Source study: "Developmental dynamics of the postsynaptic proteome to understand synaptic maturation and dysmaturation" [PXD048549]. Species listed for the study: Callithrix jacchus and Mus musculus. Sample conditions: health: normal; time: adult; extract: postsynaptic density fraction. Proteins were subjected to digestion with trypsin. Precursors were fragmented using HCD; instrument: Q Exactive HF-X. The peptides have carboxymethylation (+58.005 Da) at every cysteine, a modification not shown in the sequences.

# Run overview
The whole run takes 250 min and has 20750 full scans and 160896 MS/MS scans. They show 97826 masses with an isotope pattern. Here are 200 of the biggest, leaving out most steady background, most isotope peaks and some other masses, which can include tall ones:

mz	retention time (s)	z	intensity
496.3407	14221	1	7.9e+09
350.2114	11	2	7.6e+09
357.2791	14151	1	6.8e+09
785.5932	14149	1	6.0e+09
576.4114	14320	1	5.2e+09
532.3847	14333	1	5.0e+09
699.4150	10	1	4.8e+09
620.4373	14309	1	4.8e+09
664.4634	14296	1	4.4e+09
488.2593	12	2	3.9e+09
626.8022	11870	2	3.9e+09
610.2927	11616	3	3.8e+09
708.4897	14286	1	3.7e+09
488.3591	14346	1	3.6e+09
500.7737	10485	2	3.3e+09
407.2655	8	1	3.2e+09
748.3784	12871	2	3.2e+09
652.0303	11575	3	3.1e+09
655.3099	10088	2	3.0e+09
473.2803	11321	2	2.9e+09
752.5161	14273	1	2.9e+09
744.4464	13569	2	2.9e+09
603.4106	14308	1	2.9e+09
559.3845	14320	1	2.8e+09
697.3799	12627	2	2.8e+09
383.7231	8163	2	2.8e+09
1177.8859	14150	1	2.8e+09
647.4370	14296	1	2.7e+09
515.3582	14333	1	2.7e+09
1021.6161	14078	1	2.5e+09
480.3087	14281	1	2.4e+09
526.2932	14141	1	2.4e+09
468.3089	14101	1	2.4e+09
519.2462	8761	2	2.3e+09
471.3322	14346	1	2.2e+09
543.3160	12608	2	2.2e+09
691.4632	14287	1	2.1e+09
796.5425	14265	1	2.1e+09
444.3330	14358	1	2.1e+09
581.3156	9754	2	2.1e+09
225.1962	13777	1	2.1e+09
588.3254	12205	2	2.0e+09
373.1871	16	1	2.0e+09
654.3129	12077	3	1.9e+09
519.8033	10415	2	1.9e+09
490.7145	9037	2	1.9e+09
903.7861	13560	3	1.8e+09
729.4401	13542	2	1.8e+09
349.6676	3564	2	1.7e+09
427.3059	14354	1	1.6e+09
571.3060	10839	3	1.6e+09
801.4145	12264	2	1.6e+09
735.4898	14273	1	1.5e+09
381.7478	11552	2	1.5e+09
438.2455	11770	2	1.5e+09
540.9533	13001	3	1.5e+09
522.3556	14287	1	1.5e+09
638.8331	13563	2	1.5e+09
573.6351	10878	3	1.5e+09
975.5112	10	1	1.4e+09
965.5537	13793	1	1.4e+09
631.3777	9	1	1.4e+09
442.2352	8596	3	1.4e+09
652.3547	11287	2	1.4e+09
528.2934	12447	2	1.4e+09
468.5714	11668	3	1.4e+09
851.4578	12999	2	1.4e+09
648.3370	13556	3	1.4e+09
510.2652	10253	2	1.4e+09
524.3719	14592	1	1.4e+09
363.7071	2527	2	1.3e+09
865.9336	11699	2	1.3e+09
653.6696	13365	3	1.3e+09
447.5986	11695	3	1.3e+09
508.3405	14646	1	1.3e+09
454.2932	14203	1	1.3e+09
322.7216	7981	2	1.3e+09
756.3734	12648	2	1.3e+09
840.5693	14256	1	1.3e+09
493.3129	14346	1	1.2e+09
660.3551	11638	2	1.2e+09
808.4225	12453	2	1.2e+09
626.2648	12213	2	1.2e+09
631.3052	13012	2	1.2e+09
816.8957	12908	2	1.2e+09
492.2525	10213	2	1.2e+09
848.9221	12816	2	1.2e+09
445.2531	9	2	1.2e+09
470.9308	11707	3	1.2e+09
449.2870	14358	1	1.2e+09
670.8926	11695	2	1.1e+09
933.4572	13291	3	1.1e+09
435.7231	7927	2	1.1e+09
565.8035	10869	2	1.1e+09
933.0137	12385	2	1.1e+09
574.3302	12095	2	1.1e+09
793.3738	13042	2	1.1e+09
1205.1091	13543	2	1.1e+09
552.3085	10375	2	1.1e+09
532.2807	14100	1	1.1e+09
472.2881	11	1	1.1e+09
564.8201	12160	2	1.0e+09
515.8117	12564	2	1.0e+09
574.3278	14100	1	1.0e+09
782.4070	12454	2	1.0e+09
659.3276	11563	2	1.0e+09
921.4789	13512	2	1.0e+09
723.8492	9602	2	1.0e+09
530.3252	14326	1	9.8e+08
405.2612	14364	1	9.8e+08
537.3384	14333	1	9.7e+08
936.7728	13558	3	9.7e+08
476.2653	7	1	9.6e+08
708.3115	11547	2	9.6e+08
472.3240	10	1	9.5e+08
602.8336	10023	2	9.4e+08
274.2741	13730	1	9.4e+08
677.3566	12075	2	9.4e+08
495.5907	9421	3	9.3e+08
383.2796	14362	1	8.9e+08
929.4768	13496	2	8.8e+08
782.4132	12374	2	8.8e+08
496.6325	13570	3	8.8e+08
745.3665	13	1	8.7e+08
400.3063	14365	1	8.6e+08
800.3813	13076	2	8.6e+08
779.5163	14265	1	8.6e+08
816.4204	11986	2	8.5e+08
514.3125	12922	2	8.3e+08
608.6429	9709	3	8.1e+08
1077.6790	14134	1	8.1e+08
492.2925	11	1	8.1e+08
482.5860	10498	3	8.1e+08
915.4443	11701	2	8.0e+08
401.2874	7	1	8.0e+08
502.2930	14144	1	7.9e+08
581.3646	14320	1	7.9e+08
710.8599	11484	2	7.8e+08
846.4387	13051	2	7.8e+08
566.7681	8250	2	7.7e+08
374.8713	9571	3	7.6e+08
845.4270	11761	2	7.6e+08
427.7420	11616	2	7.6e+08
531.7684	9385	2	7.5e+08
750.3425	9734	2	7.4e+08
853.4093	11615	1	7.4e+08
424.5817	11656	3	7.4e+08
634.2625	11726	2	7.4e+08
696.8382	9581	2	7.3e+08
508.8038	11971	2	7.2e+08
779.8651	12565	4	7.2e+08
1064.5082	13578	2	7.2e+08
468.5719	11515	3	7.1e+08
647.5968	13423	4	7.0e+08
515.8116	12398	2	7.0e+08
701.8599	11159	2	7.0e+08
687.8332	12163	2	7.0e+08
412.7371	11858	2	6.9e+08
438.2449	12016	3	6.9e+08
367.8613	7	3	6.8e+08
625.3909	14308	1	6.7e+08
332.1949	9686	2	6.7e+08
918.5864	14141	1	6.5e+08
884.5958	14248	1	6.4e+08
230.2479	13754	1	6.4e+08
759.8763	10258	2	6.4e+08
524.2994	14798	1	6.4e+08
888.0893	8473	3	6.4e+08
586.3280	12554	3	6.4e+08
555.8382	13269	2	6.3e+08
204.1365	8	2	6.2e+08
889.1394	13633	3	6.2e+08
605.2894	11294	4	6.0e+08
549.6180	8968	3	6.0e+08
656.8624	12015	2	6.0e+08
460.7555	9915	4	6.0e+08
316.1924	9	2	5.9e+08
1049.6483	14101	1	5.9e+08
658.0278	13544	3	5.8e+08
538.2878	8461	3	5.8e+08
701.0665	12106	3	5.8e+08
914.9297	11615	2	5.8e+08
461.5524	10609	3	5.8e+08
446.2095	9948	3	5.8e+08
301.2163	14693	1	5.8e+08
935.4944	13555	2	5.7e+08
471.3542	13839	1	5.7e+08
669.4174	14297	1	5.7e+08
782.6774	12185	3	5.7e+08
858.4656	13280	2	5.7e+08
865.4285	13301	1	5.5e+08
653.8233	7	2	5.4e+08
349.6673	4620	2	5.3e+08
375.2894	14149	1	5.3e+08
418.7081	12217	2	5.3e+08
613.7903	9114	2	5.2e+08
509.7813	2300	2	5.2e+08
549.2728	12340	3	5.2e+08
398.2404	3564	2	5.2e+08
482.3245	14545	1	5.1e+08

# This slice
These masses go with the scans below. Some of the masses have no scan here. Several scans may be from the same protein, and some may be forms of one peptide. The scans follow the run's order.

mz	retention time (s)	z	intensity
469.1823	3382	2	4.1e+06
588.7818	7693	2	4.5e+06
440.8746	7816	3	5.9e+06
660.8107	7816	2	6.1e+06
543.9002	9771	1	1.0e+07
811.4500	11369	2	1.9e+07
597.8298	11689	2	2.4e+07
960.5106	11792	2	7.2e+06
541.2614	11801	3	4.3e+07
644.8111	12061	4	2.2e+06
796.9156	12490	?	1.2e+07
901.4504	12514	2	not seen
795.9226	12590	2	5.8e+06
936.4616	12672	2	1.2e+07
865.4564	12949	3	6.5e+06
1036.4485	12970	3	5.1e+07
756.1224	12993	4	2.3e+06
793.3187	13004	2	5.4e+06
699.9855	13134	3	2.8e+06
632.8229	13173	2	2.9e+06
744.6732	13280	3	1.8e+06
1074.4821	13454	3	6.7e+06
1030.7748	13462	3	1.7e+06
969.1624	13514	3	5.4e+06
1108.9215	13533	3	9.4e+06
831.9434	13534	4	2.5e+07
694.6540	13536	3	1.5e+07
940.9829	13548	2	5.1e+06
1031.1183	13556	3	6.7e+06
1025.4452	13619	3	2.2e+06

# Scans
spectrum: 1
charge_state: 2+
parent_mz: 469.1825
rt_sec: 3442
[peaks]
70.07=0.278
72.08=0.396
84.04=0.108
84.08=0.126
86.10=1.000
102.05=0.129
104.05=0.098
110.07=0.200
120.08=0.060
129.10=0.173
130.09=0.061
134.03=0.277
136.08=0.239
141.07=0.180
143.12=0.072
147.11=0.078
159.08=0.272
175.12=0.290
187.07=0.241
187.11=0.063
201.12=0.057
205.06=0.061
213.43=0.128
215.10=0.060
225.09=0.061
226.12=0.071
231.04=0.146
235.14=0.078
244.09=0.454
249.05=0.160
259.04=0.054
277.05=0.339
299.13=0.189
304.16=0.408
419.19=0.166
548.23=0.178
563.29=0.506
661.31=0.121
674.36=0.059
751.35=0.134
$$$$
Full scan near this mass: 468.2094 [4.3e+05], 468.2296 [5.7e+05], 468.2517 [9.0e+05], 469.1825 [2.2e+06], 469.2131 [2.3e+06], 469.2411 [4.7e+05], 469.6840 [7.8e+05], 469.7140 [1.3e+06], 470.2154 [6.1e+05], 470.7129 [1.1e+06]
Proposed sequence: CDLEDER
Confidence: very strong, 99%
From: Ras-related protein Rap-1A (Rap1a, P62835, Mus musculus) (or a close relative)
Annotation:
ion	m/z
y1	175.12
y2	304.16
y3	419.19
y4	548.23
y5	661.31
b2	277.05
b2-H2O	259.04
a1	134.03
a2	249.05
immonium E-H2O	84.04
immonium L/I	86.10
immonium E	102.05

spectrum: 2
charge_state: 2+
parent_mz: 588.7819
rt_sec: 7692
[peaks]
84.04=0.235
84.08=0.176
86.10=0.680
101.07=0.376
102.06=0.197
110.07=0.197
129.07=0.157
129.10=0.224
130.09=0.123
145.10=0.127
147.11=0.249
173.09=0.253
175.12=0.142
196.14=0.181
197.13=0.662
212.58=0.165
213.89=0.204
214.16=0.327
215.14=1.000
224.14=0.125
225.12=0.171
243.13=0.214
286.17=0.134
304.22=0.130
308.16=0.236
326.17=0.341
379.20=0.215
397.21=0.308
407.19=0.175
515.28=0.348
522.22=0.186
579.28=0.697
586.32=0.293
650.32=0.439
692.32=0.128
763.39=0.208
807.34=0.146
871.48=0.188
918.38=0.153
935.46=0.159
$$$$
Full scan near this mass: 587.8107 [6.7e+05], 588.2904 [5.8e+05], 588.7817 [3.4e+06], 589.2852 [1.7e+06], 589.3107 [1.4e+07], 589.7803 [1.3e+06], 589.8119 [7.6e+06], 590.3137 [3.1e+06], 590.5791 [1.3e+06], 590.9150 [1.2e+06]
Proposed sequence: QIQDAVDMEK
Confidence: very strong, 99%
From: ATP synthase subunit b (ATP5PB, A0A8I4A1U1)
Annotation:
ion	m/z
y1	147.11
y3	407.19
y4	522.22
y6	692.32
y7	807.34
y1-H2O	129.10
y1-NH3	130.09
y8-NH3	918.38
b2-H2O	224.14
b2-NH3	225.12
a1	101.07
a2	214.16
immonium E-H2O	84.04
immonium K-NH3	84.08
immonium L/I	86.10
immonium E	102.06

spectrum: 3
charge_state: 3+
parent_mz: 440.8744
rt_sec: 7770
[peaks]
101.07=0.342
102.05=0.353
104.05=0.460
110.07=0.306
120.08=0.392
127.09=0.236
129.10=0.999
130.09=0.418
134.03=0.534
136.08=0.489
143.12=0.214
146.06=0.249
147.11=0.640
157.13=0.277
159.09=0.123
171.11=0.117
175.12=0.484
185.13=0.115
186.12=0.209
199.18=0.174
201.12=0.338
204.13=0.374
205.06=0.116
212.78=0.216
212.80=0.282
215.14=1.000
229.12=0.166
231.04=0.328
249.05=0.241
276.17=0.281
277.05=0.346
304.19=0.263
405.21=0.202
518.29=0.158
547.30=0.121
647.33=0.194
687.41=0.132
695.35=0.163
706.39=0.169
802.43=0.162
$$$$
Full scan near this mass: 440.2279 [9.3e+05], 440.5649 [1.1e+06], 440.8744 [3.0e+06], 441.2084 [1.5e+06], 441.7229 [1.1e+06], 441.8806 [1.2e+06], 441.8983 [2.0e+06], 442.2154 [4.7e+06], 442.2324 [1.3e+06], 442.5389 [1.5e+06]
Compared with scan 1, this peptide measures about 383.25 Da heavier. Shared peaks include that scan's b2. Moved by the same mass: scan 1's y2 to 687.41 (y6 here), y3 to 802.43 (y7 here).
Proposed sequence: CDLEDERVVGK
Confidence: very strong, 99%
From: Ras-related protein Rap-1A (Rap1a, P62835, Mus musculus) (or a close relative)
Annotation:
ion	m/z
y1	147.11
y2	204.13
y6	687.41
y7	802.43
b2	277.05
y1-H2O	129.10
y1-NH3	130.09
y2-H2O	186.12
a1	134.03
a2	249.05
immonium E	102.05

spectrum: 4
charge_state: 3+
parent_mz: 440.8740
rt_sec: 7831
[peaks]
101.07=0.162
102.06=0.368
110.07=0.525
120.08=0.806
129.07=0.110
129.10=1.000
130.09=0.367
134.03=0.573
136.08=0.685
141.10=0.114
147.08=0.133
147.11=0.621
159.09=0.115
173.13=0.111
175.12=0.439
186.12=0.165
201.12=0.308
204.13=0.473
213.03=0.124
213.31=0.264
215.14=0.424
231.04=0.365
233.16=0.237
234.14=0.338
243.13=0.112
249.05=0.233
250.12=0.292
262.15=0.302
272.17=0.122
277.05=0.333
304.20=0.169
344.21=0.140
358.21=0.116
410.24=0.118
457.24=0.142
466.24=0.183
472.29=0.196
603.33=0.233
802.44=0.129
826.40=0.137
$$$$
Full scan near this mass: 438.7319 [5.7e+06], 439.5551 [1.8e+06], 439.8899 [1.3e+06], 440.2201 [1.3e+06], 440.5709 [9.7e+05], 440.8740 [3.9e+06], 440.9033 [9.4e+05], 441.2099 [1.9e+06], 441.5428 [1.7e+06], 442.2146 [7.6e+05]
Same precursor as scan 3. The peaks in common include that scan's b2, y1, y2 and y7.
Proposed sequence: CDLEDERVVGK
Confidence: very strong, 99%
From: Ras-related protein Rap-1A (Rap1a, P62835, Mus musculus) (or a close relative)
Annotation:
ion	m/z
y1	147.11
y2	204.13
y6(2+)	344.21
y7	802.44
y8(2+)	466.24
b2	277.05
y1-H2O	129.10
y1-NH3	130.09
y2-H2O	186.12
y8-H2O(2+)	457.24
a1	134.03
a2	249.05
immonium E	102.06

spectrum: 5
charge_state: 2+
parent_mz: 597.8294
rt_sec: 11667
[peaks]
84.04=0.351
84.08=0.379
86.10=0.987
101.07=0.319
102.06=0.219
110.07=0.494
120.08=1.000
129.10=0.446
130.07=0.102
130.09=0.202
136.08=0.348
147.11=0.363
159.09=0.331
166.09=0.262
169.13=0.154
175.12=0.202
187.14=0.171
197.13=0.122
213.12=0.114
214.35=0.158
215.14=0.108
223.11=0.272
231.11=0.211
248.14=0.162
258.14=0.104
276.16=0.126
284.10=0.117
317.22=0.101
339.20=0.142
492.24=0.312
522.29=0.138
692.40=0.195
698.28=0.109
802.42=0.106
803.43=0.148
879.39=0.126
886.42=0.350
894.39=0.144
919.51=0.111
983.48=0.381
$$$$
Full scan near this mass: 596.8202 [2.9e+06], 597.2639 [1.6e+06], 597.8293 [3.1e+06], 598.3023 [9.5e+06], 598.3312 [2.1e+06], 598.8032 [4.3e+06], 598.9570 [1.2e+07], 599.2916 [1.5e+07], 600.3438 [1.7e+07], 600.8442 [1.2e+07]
Proposed sequence: QFVQGIFVEK
Confidence: moderate, 80%
Could also be: other [very weak, 20%]
From: Ras-related protein Rap-1A (Rap1a, P62835, Mus musculus) (or a close relative), if the peptide is right
Annotation:
ion	m/z
y1	147.11
y2	276.16
y4	522.29
y6	692.40
b8	919.51
y1-H2O	129.10
y1-NH3	130.09
y2-H2O	258.14
y7-NH3	803.43
b7-H2O	802.42
a1	101.07
a2	248.14
immonium E-H2O	84.04
immonium K-NH3	84.08
immonium L/I	86.10
immonium E	102.06
immonium F	120.08

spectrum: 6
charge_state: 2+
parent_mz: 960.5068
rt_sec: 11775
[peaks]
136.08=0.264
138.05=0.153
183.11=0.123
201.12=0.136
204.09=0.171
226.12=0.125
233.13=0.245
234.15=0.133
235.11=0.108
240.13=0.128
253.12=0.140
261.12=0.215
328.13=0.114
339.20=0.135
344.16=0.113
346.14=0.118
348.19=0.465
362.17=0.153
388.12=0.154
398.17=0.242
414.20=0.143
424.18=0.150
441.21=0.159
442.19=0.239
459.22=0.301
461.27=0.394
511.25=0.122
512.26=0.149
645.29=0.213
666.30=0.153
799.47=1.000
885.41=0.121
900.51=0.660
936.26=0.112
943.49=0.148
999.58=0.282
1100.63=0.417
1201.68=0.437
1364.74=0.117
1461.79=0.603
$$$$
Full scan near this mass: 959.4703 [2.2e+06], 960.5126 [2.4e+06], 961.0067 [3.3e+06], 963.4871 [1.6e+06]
Proposed sequence: LSGSNPYTTVTPQIINSK
Confidence: very strong, 99%
From: Actinin alpha 4 (ACTN4, U3FNM7)
Annotation:
ion	m/z
y2	234.15
y3	348.19
y4	461.27
y7	799.47
y8	900.51
y9	999.58
y10	1100.63
y11	1201.68
y12	1364.74
y13	1461.79
b2	201.12
b5	459.22
b2-H2O	183.11
b3-H2O	240.13
b5-H2O	441.21
b5-NH3	442.19
PQ internal	226.12
PY-CO internal	233.13
PY internal	261.12
PQI internal	339.20
PYT-H2O internal	344.16
SGSN internal	346.14
PYT internal	362.17
immonium Y	136.08

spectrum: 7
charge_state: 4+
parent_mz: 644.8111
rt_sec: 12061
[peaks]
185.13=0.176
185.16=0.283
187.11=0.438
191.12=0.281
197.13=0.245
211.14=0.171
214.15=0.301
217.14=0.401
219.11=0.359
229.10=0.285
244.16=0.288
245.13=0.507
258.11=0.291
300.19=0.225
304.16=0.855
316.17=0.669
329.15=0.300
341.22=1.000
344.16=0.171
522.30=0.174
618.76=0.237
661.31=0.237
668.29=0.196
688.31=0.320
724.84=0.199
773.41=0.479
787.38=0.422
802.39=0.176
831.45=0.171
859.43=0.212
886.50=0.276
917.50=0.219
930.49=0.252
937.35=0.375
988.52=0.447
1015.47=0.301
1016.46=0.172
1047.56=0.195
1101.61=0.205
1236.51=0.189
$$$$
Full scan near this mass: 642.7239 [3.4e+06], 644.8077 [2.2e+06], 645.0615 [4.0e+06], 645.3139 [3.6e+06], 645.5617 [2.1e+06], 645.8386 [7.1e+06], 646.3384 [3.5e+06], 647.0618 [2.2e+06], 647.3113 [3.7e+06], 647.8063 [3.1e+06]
Proposed sequence: VKDTEDVPMILVGNKCDLEDER
Confidence: strong, 90%
From: Ras-related protein Rap-1A (Rap1a, P62835, Mus musculus)
Annotation:
ion	m/z
y2	304.16
y5	661.31
y7	937.35
y10	1236.51
y10(2+)	618.76
y11(2+)	668.29
y12(2+)	724.84
b6	688.31
b7	787.38
b9	1015.47
b2-NH3	211.14

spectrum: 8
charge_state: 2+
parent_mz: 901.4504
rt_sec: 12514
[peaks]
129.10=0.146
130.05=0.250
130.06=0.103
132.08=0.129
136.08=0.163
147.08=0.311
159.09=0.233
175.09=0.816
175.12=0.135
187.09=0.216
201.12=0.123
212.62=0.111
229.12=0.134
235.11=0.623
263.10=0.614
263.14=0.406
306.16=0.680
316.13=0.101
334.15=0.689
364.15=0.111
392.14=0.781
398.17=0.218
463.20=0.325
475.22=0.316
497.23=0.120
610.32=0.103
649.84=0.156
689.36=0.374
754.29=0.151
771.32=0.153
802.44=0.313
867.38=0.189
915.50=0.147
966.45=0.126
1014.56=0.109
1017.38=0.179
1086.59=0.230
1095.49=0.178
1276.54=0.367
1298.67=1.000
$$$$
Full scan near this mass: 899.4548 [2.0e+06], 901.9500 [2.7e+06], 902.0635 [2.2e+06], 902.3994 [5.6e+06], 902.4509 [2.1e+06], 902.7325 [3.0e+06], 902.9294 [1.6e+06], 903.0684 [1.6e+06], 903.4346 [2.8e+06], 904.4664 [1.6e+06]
Proposed sequence: MLDAEDIVGTLRPDEK
Confidence: weak, 60%
Could also be: other [weak, 40%]
From: Actinin alpha 4 (ACTN4, U3FNM7), if the peptide is right
Annotation:
ion	m/z
y8	915.50
y9	1014.56
y1-H2O	129.10

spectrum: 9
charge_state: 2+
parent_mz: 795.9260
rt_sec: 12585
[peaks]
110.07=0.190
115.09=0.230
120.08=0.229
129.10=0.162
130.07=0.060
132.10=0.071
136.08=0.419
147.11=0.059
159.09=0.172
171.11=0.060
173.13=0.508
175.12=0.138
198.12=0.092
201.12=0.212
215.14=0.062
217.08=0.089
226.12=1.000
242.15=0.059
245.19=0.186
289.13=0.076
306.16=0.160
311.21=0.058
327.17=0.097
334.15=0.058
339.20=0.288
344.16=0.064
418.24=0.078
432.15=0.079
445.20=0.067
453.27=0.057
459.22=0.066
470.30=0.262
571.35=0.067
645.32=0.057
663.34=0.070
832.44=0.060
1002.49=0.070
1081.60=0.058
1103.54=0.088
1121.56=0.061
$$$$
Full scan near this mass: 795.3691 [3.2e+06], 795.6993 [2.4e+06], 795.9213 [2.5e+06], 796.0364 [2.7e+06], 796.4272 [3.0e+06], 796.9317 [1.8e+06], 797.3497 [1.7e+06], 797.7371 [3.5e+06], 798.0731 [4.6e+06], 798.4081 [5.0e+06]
Relative to scan 6, this peptide measures about 329.16 Da lighter. The peaks in common include scan 6's b2 and b5. Moved by the same mass: scan 6's y7 to 470.30 (y4 here), y8 to 571.35 (y5 here).
Proposed sequence: LSGSNPYTTVTPQII
Confidence: strong, 90%
From: Actinin alpha 4 (ACTN4, U3FNM7)
Annotation:
ion	m/z
y1	132.10
y2	245.19
y4	470.30
y5	571.35
b2	201.12
b5	459.22
b11	1121.56
y4-NH3	453.27
b4-H2O	327.17
b10-H2O	1002.49
b11-H2O	1103.54
a2	173.13
PQI internal	339.20
PYTTVT internal	663.34
immonium Y	136.08

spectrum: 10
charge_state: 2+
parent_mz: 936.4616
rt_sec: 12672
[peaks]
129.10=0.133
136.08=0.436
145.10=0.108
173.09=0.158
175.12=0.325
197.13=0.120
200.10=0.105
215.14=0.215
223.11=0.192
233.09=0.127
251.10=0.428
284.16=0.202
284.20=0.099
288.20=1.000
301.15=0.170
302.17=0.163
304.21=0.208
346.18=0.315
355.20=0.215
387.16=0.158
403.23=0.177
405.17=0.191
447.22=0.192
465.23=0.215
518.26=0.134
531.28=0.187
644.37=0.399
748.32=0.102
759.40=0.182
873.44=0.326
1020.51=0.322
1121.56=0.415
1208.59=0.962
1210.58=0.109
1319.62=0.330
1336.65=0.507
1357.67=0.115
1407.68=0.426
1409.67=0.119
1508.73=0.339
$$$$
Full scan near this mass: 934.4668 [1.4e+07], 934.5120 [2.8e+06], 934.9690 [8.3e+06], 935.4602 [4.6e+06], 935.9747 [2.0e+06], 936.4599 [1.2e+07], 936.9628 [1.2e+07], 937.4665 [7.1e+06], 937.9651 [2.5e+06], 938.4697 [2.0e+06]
Proposed sequence: YSITAQSTFNDLQDLR
Confidence: very strong, 99%
From: Ras-related protein Rap-1A (Rap1a, P62835, Mus musculus) (or a close relative)
Annotation:
ion	m/z
y1	175.12
y2	288.20
y3	403.23
y4	531.28
y5	644.37
y6	759.40
y7	873.44
y8	1020.51
y9	1121.56
y10	1208.59
y11	1336.65
y12	1407.68
y13	1508.73
b2	251.10
b4	465.23
y11-NH3	1319.62
b2-H2O	233.09
b3-H2O	346.18
b4-H2O	447.22
b5-H2O	518.26
a2	223.11
TA-CO internal	145.10
TA internal	173.09
IT-H2O internal	197.13
AQ internal	200.10
IT internal	215.14
SIT-H2O internal	284.16
TAQ internal	301.15
SIT internal	302.17
immonium Y	136.08

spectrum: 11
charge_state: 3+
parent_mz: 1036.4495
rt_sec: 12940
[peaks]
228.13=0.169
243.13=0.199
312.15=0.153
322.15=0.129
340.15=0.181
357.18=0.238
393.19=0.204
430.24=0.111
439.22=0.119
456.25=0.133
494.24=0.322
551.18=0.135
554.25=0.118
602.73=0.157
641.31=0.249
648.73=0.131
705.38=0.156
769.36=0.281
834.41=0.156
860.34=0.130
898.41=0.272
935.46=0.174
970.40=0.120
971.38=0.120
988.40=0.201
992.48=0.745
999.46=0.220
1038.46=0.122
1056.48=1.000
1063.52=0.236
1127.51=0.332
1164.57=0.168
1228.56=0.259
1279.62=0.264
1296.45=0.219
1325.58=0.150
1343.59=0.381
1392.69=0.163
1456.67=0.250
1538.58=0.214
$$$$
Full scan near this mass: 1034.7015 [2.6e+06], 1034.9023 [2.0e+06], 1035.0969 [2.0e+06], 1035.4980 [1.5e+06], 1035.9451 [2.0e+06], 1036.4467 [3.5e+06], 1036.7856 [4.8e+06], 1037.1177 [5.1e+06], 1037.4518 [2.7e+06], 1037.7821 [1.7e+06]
Proposed sequence: QVEVDCQQCM(+15.99)LEILDTAGTEQFTAM(+15.99)R
Confidence: very strong, 99%
From: Ras-related protein Rap-1A (Rap1a, P62835, Mus musculus)
Annotation:
ion	m/z
y2	322.15
y3	393.19
y4	494.24
y5	641.31
y6	769.36
y7	898.41
y8	999.46
y9	1056.48
y10	1127.51
y11	1228.56
y12	1343.59
y13	1456.67
b2	228.13
b3	357.18
b4	456.25
b7	860.34
b8	988.40
b10	1296.45
b12	1538.58
y4-CH4SO	430.24
y5-H2O(2+)	312.15
y7-CH4SO	834.41
y8-CH4SO	935.46
y9-CH4SO	992.48
y9-H2O	1038.46
y10-CH4SO	1063.52
y12-H2O	1325.58
b3-NH3	340.15
b4-NH3	439.22
b5-NH3	554.25
b8-H2O	970.40
b8-NH3	971.38
LE internal	243.13
CM(+15.99)LE internal	551.18

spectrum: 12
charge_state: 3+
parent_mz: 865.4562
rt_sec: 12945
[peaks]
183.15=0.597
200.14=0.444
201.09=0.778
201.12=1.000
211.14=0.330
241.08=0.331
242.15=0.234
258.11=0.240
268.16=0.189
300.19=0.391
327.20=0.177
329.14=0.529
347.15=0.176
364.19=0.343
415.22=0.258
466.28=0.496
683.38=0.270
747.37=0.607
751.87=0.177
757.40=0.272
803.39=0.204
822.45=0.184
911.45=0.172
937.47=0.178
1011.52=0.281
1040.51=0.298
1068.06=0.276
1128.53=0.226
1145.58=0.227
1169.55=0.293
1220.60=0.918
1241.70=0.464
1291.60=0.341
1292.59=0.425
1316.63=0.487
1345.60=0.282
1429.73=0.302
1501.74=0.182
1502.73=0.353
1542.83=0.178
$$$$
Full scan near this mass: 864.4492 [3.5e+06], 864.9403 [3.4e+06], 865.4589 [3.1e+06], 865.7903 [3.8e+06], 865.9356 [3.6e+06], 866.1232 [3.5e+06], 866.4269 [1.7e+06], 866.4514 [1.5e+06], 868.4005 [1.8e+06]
Proposed sequence: SIVDYKPNLDLLEQQHQLIQEA
Confidence: strong, 90%
From: Actinin alpha 4 (ACTN4, U3FNM7)
Annotation:
ion	m/z
y3	347.15
b2	201.12
b3	300.19
b4	415.22
b10	1145.58
b17(2+)	1011.52
b18(2+)	1068.06
y2-H2O	201.09
y3-H2O	329.14
y6-H2O	683.38

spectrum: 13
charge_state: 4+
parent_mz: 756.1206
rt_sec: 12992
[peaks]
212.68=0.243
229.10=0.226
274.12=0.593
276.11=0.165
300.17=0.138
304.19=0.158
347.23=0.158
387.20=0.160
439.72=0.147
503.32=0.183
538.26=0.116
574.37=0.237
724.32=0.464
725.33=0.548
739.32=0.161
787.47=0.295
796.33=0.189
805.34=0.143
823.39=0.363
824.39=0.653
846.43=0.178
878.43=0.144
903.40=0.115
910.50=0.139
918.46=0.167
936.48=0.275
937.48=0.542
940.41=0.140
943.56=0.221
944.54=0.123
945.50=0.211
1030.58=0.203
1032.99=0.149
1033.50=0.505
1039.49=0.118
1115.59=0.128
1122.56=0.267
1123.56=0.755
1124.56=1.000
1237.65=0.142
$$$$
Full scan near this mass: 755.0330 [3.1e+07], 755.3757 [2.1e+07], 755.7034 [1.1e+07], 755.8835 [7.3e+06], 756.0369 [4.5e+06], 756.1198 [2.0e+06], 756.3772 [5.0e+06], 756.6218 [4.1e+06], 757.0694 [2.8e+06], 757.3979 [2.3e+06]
Proposed sequence: SCHGWVLGEHGDSSVPVWSGVNVAGVSLK
Confidence: strong, 90%
From: L-lactate dehydrogenase (LDHC, F6YZY0)
Annotation:
ion	m/z
y3	347.23
y5	503.32
y6	574.37
y8	787.47
y10	943.56
y11	1030.58
b15(2+)	805.34
b17(2+)	903.40
b15-H2O(2+)	796.33

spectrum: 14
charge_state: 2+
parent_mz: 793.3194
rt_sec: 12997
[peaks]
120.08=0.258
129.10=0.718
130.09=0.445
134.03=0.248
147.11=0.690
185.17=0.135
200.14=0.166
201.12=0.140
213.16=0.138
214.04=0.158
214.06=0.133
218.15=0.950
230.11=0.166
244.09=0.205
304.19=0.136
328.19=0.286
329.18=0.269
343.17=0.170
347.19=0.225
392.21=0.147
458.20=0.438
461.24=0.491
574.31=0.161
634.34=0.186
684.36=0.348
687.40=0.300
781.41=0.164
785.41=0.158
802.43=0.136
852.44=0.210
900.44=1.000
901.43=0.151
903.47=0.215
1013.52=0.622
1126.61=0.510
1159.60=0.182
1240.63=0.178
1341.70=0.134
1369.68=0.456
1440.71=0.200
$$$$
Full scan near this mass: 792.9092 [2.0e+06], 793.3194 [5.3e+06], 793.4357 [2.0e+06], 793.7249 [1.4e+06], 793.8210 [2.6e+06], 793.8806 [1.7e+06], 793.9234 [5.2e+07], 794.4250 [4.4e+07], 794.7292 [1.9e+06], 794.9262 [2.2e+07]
Proposed sequence: (-17.03)-QWCNCAFLESSAK
Confidence: very strong, 99%
From: Ras-related protein Rap-1A (Rap1a, P62835, Mus musculus)
Annotation:
ion	m/z
y1	147.11
y2	218.15
y4	392.21
y6	634.34
y7	781.41
y8	852.44
y1-H2O	129.10
y1-NH3	130.09
y2-H2O	200.14
y2-NH3	201.12
AFLE internal	461.24
immonium F	120.08

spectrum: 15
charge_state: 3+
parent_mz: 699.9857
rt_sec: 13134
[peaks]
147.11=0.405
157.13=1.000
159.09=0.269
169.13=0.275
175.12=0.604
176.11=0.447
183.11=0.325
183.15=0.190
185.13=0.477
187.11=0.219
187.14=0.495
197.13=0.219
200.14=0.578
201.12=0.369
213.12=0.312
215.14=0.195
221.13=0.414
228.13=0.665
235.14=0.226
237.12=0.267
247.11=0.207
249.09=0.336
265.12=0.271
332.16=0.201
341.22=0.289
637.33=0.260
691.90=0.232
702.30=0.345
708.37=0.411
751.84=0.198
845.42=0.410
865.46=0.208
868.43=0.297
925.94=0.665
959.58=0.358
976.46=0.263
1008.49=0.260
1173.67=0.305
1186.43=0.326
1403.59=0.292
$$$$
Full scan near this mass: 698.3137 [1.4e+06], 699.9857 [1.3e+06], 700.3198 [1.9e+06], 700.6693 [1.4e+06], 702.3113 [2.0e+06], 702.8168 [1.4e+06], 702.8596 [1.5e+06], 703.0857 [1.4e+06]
Proposed sequence: AIM(+15.99)TYVSCFYHAFSGAQK
Confidence: very strong, 99%
From: Actinin alpha 4 (ACTN4, U3FNM7)
Annotation:
ion	m/z
y1	147.11
y6	637.33
y7	708.37
y8	845.42
y9	1008.49
y12	1403.59
y12(2+)	702.30
y13(2+)	751.84
b2	185.13
b3	332.16
y5-NH3(2+)	237.12
a2	157.13

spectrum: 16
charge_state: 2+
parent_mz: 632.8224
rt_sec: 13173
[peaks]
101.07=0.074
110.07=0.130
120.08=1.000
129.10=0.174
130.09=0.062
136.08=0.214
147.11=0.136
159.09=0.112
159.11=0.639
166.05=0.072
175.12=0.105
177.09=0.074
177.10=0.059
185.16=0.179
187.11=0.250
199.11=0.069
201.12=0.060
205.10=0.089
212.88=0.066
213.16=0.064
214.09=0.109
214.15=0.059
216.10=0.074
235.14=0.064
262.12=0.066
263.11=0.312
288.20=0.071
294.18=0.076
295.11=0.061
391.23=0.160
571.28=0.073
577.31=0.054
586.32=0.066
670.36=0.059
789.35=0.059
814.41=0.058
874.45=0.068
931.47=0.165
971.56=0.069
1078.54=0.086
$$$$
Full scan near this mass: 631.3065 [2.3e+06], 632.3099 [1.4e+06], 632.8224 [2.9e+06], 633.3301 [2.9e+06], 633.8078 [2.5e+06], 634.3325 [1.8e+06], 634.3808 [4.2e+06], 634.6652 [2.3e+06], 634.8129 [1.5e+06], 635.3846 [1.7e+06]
Proposed sequence: SVFGGFVNYFK
Confidence: very strong, 99%
From: Synaptosomal-associated protein 29 (SNAP29, F7I0S8)
Annotation:
ion	m/z
y1	147.11
y2	294.18
y4	571.28
y7	874.45
y8	931.47
y9	1078.54
b2	187.11
y1-H2O	129.10
y1-NH3	130.09
a2	159.11
FG-CO internal	177.10
FG internal	205.10
FGG internal	262.12
immonium F	120.08
immonium Y	136.08

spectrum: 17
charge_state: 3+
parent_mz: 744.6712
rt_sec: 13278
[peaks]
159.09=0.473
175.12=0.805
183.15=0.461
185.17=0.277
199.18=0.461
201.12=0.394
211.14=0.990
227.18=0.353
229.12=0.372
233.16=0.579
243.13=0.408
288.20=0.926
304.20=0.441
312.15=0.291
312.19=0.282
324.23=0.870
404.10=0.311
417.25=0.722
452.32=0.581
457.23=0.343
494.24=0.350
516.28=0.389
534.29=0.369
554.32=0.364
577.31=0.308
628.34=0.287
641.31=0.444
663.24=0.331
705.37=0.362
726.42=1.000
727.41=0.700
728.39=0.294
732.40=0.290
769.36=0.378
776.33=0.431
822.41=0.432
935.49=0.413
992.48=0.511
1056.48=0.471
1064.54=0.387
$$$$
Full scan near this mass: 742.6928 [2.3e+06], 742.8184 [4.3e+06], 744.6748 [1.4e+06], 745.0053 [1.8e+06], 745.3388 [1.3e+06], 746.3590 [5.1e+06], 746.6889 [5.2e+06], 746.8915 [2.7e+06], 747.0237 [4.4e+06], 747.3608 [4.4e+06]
Against scan 11, this peptide measures about 875.33 Da lighter. The peaks in common include scan 11's y4, y5, y6 and y9. Moved by the same mass: that scan's b12 to 663.24 (b5 here).
Proposed sequence: QCMLEILDTAGTEQFTAM(+15.99)R
Confidence: strong, 90%
From: Ras-related protein Rap-1A (Rap1a, P62835, Mus musculus) (or a close relative)
Annotation:
ion	m/z
y1	175.12
y4	494.24
y5	641.31
y6	769.36
y9	1056.48
b5	663.24
b6	776.33
y5-CH4SO	577.31
y5-H2O(2+)	312.15
y6-CH4SO	705.37
y9-CH4SO	992.48
b3-NH3	404.10

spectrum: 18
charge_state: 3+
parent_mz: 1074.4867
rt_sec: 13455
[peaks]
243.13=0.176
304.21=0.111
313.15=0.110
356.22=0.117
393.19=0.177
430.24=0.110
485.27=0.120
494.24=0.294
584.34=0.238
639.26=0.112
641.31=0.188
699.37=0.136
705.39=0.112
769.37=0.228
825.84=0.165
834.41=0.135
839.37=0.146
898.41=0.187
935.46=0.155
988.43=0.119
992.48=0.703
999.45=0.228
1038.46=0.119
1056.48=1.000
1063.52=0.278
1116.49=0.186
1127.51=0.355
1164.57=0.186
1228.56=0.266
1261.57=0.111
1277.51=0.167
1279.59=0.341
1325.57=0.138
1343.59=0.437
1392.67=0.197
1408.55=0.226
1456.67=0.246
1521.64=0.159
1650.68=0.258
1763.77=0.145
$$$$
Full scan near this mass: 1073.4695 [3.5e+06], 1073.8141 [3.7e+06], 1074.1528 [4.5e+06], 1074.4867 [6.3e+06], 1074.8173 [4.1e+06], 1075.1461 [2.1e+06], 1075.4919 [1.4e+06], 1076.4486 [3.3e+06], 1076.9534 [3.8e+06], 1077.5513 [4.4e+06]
Proposed sequence: KQVEVDCQQCMLEILDTAGTEQFTAM(+15.99)R as its M+2 isotope
Confidence: very strong, 99%
From: Ras-related protein Rap-1A (Rap1a, P62835, Mus musculus)
Annotation:
ion	m/z
y3	393.19
y4	494.24
y5	641.31
y6	769.37
y7	898.41
y8	999.45
y9	1056.48
y10	1127.51
y11	1228.56
y12	1343.59
y13	1456.67
b3	356.22
b4	485.27
b5	584.34
b6	699.37
b8	988.43
b9	1116.49
b10	1277.51
b10(2+)	639.26
b11	1408.55
b12	1521.64
b13	1650.68
b13(2+)	825.84
b14	1763.77
y4-CH4SO	430.24
y7-CH4SO	834.41
y8-CH4SO	935.46
y9-CH4SO	992.48
y9-H2O	1038.46
y10-CH4SO	1063.52
y11-CH4SO	1164.57
y12-CH4SO	1279.59
y12-H2O	1325.57
y13-CH4SO	1392.67
LE internal	243.13

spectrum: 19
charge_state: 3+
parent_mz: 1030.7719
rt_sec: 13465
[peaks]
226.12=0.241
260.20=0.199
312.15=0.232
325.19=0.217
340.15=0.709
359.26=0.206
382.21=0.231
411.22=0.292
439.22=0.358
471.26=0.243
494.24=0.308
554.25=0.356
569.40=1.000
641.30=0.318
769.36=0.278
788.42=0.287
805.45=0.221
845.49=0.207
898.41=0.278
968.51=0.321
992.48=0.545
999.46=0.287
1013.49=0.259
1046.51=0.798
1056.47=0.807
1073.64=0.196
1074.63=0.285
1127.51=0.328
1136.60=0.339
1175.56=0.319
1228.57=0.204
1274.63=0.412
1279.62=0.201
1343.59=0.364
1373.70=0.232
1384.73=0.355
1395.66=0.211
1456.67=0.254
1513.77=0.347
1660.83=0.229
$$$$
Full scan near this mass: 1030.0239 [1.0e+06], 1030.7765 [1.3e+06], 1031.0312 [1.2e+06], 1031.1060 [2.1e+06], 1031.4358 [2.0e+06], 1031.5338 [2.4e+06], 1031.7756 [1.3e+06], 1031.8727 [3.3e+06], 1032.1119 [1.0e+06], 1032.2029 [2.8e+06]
Against scan 11, the neutral mass is about 17.03 Da lighter. Recurring here: that scan's y6, y7, y8, y9, y10, y11, y12 and y13. Moved by the same mass: that scan's b3 to 340.15, b4 to 439.22.
Proposed sequence: (-17.03)-QVEVDCQQCM(+15.99)LEILDTAGTEQFTAM(+15.99)R
Confidence: very strong, 99%
From: Ras-related protein Rap-1A (Rap1a, P62835, Mus musculus)
Annotation:
ion	m/z
y4	494.24
y5	641.30
y6	769.36
y7	898.41
y8	999.46
y9	1056.47
y10	1127.51
y11	1228.57
y12	1343.59
y13	1456.67
b3	340.15
b4	439.22
b5	554.25
y9-CH4SO	992.48
a3	312.15
a4	411.22

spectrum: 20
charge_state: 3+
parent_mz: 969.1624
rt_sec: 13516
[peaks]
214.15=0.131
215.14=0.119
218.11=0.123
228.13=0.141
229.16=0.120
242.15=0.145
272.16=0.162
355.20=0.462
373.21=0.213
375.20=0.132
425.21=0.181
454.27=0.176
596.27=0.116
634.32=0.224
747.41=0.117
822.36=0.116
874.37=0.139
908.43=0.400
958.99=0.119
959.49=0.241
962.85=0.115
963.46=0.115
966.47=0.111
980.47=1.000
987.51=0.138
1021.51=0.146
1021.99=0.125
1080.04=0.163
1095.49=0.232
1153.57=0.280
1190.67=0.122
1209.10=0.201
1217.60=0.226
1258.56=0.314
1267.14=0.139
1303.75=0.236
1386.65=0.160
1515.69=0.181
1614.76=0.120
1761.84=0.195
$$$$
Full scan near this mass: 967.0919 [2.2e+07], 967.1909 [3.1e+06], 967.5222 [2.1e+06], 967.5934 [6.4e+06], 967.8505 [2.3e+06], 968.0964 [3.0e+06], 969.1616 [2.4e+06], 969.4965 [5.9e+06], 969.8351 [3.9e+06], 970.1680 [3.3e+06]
Proposed sequence: SALTVQFVQGIFVEKYDPTIEDSYR
Confidence: very strong, 99%
From: Ras-related protein Rap-1A (Rap1a, P62835, Mus musculus) (or a close relative)
Annotation:
ion	m/z
y3	425.21
y8	980.47
y9	1095.49
y10	1258.56
y11	1386.65
y12	1515.69
y13	1614.76
y14	1761.84
y16(2+)	966.47
y18(2+)	1080.04
y19(2+)	1153.57
y20(2+)	1217.60
y21(2+)	1267.14
b3	272.16
b4	373.21
b7	747.41
y17-H2O(2+)	1021.51
y17-NH3(2+)	1021.99
y20-NH3(2+)	1209.10
b4-H2O	355.20
b5-H2O	454.27
LT internal	215.14
VQ internal	228.13
VQF internal	375.20

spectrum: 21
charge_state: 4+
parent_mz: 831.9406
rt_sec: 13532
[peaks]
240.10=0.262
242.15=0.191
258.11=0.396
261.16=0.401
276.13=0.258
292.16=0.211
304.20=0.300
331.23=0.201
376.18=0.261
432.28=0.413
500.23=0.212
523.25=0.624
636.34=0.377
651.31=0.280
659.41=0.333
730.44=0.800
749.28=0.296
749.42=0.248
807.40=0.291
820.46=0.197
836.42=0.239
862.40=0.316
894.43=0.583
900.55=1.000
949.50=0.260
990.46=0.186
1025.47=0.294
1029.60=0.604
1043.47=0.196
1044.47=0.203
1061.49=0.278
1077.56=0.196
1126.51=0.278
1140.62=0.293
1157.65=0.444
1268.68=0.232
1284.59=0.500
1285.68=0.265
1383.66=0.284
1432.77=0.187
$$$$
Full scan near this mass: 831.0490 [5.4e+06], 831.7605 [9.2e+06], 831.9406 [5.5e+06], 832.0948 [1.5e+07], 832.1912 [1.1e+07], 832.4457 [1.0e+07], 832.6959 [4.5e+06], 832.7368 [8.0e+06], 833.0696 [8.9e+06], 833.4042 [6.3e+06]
Proposed sequence: SIVDYKPNLDLLEQQHQLIQEALIFDNK
Confidence: strong, 90%
From: Actinin alpha 4 (ACTN4, U3FNM7)
Annotation:
ion	m/z
y2	261.16
y3	376.18
y4	523.25
y5	636.34
y6	749.42
y7	820.46
y8	949.50
y9	1077.56

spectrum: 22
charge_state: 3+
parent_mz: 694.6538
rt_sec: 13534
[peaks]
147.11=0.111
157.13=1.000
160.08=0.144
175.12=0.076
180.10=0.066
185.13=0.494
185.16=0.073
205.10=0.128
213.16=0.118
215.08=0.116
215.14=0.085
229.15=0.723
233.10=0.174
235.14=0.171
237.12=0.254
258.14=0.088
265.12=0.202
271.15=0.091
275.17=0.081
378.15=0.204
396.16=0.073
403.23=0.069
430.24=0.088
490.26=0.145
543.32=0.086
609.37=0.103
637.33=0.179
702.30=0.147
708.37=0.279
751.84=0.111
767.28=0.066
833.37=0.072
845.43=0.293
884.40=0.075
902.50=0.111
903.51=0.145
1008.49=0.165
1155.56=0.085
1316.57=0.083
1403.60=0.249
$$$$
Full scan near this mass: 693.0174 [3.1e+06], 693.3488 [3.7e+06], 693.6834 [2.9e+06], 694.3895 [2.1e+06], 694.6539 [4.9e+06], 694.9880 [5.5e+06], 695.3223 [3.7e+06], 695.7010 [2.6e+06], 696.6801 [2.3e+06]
Against scan 15, the neutral mass is about 16.00 Da lighter. Recurring here: that scan's y1, y6, y7, y8, y9, y12, y12(2+) and y13(2+).
Proposed sequence: AIMTYVSCFYHAFSGAQK
Confidence: very strong, 99%
From: Actinin alpha 4 (ACTN4, U3FNM7)
Annotation:
ion	m/z
y1	147.11
y2	275.17
y5	490.26
y6	637.33
y7	708.37
y8	845.43
y9	1008.49
y10	1155.56
y11	1316.57
y12	1403.60
y12(2+)	702.30
y13(2+)	751.84
y14(2+)	833.37
b2	185.13
y2-NH3	258.14
y5-NH3(2+)	237.12
a2	157.13
MT-CO internal	205.10
MT-H2O internal	215.08
MT internal	233.10
TY internal	265.12

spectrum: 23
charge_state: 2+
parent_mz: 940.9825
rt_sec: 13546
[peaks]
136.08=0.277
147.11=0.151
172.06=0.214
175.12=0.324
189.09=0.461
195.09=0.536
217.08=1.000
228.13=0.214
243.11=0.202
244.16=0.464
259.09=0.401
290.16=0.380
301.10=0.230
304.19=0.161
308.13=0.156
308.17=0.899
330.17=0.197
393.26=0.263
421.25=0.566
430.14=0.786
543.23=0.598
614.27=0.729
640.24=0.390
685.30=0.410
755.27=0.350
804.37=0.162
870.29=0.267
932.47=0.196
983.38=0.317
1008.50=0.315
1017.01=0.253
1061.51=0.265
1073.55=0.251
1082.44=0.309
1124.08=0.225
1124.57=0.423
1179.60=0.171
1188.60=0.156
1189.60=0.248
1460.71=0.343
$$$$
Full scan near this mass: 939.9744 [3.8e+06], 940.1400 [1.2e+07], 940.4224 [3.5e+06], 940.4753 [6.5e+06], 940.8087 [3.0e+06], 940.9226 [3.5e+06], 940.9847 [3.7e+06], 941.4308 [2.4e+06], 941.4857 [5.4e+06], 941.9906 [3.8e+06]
Proposed sequence: HGLIPEEFFQYLYPK
Confidence: strong, 90%
From: ATP synthase subunit b (ATP5PB, A0A8I4A1U1)
Annotation:
ion	m/z
y1	147.11
y2	244.16
y11	1460.71
b2	195.09
b3	308.17
b4	421.25
b3-H2O	290.16
a4	393.26
precursor-NH3(2+)	932.47
immonium Y	136.08

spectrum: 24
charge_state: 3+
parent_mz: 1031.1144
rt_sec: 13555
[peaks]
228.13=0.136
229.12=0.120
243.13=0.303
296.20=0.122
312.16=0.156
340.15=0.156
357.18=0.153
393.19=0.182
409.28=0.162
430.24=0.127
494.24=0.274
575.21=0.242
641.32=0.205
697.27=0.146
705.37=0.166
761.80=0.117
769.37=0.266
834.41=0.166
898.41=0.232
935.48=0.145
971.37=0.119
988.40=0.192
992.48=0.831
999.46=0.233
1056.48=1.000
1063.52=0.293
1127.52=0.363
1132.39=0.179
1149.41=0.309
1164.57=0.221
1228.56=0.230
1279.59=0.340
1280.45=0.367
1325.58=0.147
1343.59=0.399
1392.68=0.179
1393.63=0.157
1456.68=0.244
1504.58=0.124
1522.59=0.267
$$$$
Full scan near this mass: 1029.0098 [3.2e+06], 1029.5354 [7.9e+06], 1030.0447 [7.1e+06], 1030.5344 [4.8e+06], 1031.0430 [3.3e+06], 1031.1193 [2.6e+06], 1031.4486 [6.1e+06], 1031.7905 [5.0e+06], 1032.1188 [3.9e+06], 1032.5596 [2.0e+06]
Against scan 11, the neutral mass is about 16.01 Da lighter. Recurring here: scan 11's y6, y7, y8, y9, y10, y11, y12 and y13. Shifted by that mass: that scan's b10 to 1280.45, b12 to 1522.59.
Proposed sequence: QVEVDCQQCMLEILDTAGTEQFTAM(+15.99)R
Confidence: very strong, 99%
From: Ras-related protein Rap-1A (Rap1a, P62835, Mus musculus)
Annotation:
ion	m/z
y3	393.19
y4	494.24
y6	769.37
y7	898.41
y8	999.46
y9	1056.48
y10	1127.52
y11	1228.56
y12	1343.59
y13	1456.68
b2	228.13
b3	357.18
b8	988.40
b9	1149.41
b10	1280.45
b12	1522.59
y4-CH4SO	430.24
y5-H2O(2+)	312.16
y6-CH4SO	705.37
y7-CH4SO	834.41
y9-CH4SO	992.48
y10-CH4SO	1063.52
y11-CH4SO	1164.57
y12-CH4SO	1279.59
y12-H2O	1325.58
y13-CH4SO	1392.68
b3-NH3	340.15
b8-NH3	971.37
b9-NH3	1132.39
b12-H2O	1504.58
VE internal	229.12
LE internal	243.13

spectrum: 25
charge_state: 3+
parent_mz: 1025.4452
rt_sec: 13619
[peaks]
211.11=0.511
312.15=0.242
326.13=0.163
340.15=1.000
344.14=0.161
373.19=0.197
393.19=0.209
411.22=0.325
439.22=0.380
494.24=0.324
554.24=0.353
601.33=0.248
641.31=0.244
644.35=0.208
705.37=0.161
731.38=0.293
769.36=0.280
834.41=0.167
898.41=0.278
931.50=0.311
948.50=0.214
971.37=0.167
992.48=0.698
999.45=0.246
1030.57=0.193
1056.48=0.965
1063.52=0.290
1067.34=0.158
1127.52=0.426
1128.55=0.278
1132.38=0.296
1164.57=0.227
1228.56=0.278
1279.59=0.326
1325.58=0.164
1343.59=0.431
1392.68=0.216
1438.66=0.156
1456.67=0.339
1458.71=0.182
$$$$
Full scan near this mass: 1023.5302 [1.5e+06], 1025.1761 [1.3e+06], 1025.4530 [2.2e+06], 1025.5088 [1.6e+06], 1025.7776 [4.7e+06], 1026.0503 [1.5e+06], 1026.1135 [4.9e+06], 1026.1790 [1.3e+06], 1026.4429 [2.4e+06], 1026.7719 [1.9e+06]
Relative to scan 19, this peptide measures about 15.98 Da lighter. Shared peaks include that scan's y6, y7, y8, y9, y10, y11, y12 and y13.
Proposed sequence: (-17.03)-QVEVDCQQCMLEILDTAGTEQFTAM(+15.99)R
Confidence: very strong, 99%
From: Ras-related protein Rap-1A (Rap1a, P62835, Mus musculus)
Annotation:
ion	m/z
y3	393.19
y4	494.24
y5	641.31
y6	769.36
y7	898.41
y8	999.45
y9	1056.48
y10	1127.52
y11	1228.56
y12	1343.59
y13	1456.67
b2	211.11
b3	340.15
b4	439.22
b5	554.24
b8	971.37
b9	1132.38
y6-CH4SO	705.37
y7-CH4SO	834.41
y9-CH4SO	992.48
y10-CH4SO	1063.52
y12-CH4SO	1279.59
y12-H2O	1325.58
y13-CH4SO	1392.68
y13-H2O	1438.66
a3	312.15
a4	411.22
EVD-H2O internal	326.13
EVD internal	344.14

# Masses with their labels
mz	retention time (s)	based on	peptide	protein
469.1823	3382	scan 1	CDLEDER	Rap1a (or a close relative)
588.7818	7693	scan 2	QIQDAVDMEK	ATP5PB
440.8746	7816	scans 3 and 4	CDLEDERVVGK	Rap1a (or a close relative)
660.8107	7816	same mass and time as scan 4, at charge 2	CDLEDERVVGK	Rap1a (or a close relative)
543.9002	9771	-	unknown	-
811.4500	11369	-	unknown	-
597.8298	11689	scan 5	QFVQGIFVEK (uncertain)	Rap1a (or a close relative), if the peptide is right
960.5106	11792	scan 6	LSGSNPYTTVTPQIINSK	ACTN4
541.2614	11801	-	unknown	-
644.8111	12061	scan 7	VKDTEDVPMILVGNKCDLEDER	Rap1a
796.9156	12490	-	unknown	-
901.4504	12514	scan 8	MLDAEDIVGTLRPDEK (uncertain)	ACTN4, if the peptide is right
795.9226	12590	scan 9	LSGSNPYTTVTPQII	ACTN4
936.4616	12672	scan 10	YSITAQSTFNDLQDLR	Rap1a (or a close relative)
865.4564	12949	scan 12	SIVDYKPNLDLLEQQHQLIQEA	ACTN4
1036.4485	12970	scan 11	QVEVDCQQCM(+15.99)LEILDTAGTEQFTAM(+15.99)R	Rap1a
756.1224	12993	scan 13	SCHGWVLGEHGDSSVPVWSGVNVAGVSLK	LDHC
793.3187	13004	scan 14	(-17.03)-QWCNCAFLESSAK	Rap1a
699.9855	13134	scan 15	AIM(+15.99)TYVSCFYHAFSGAQK	ACTN4
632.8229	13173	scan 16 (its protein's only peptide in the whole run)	SVFGGFVNYFK	SNAP29 (rests on one peptide)
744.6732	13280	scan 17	QCMLEILDTAGTEQFTAM(+15.99)R	Rap1a (or a close relative)
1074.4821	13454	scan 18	KQVEVDCQQCMLEILDTAGTEQFTAM(+15.99)R as its M+2 isotope	Rap1a
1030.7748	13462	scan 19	(-17.03)-QVEVDCQQCM(+15.99)LEILDTAGTEQFTAM(+15.99)R	Rap1a
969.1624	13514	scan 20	SALTVQFVQGIFVEKYDPTIEDSYR	Rap1a (or a close relative)
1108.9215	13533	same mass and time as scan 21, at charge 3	SIVDYKPNLDLLEQQHQLIQEALIFDNK	ACTN4
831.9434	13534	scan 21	SIVDYKPNLDLLEQQHQLIQEALIFDNK	ACTN4
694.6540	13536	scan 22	AIMTYVSCFYHAFSGAQK	ACTN4
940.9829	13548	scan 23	HGLIPEEFFQYLYPK	ATP5PB
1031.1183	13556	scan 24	QVEVDCQQCMLEILDTAGTEQFTAM(+15.99)R	Rap1a
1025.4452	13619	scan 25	(-17.03)-QVEVDCQQCMLEILDTAGTEQFTAM(+15.99)R	Rap1a

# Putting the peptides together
- Scans 1, 3, 4, 7, 10, 11, 14, 17, 18, 19, 20, 24 and 25: 9 peptides of Ras-related protein Rap-1A (Rap1a, P62835, Mus musculus). These scans cover residues 17-68, 82-97, 103-128 and 137-149 of its 184 residues. 5 of the peptides could also come from a close relative. Scan 5 may belong here too.
- Scans 2 and 23: 2 peptides of ATP synthase subunit b (ATP5PB, A0A8I4A1U1). These scans cover residues 118-132 and 207-216 of its 307 residues.
- Scans 6, 9, 12, 15, 21 and 22: 5 peptides of Actinin alpha 4 (ACTN4, U3FNM7). These scans cover residues 256-273, 605-622 and 696-723 of its 906 residues. Scan 8 may belong here too.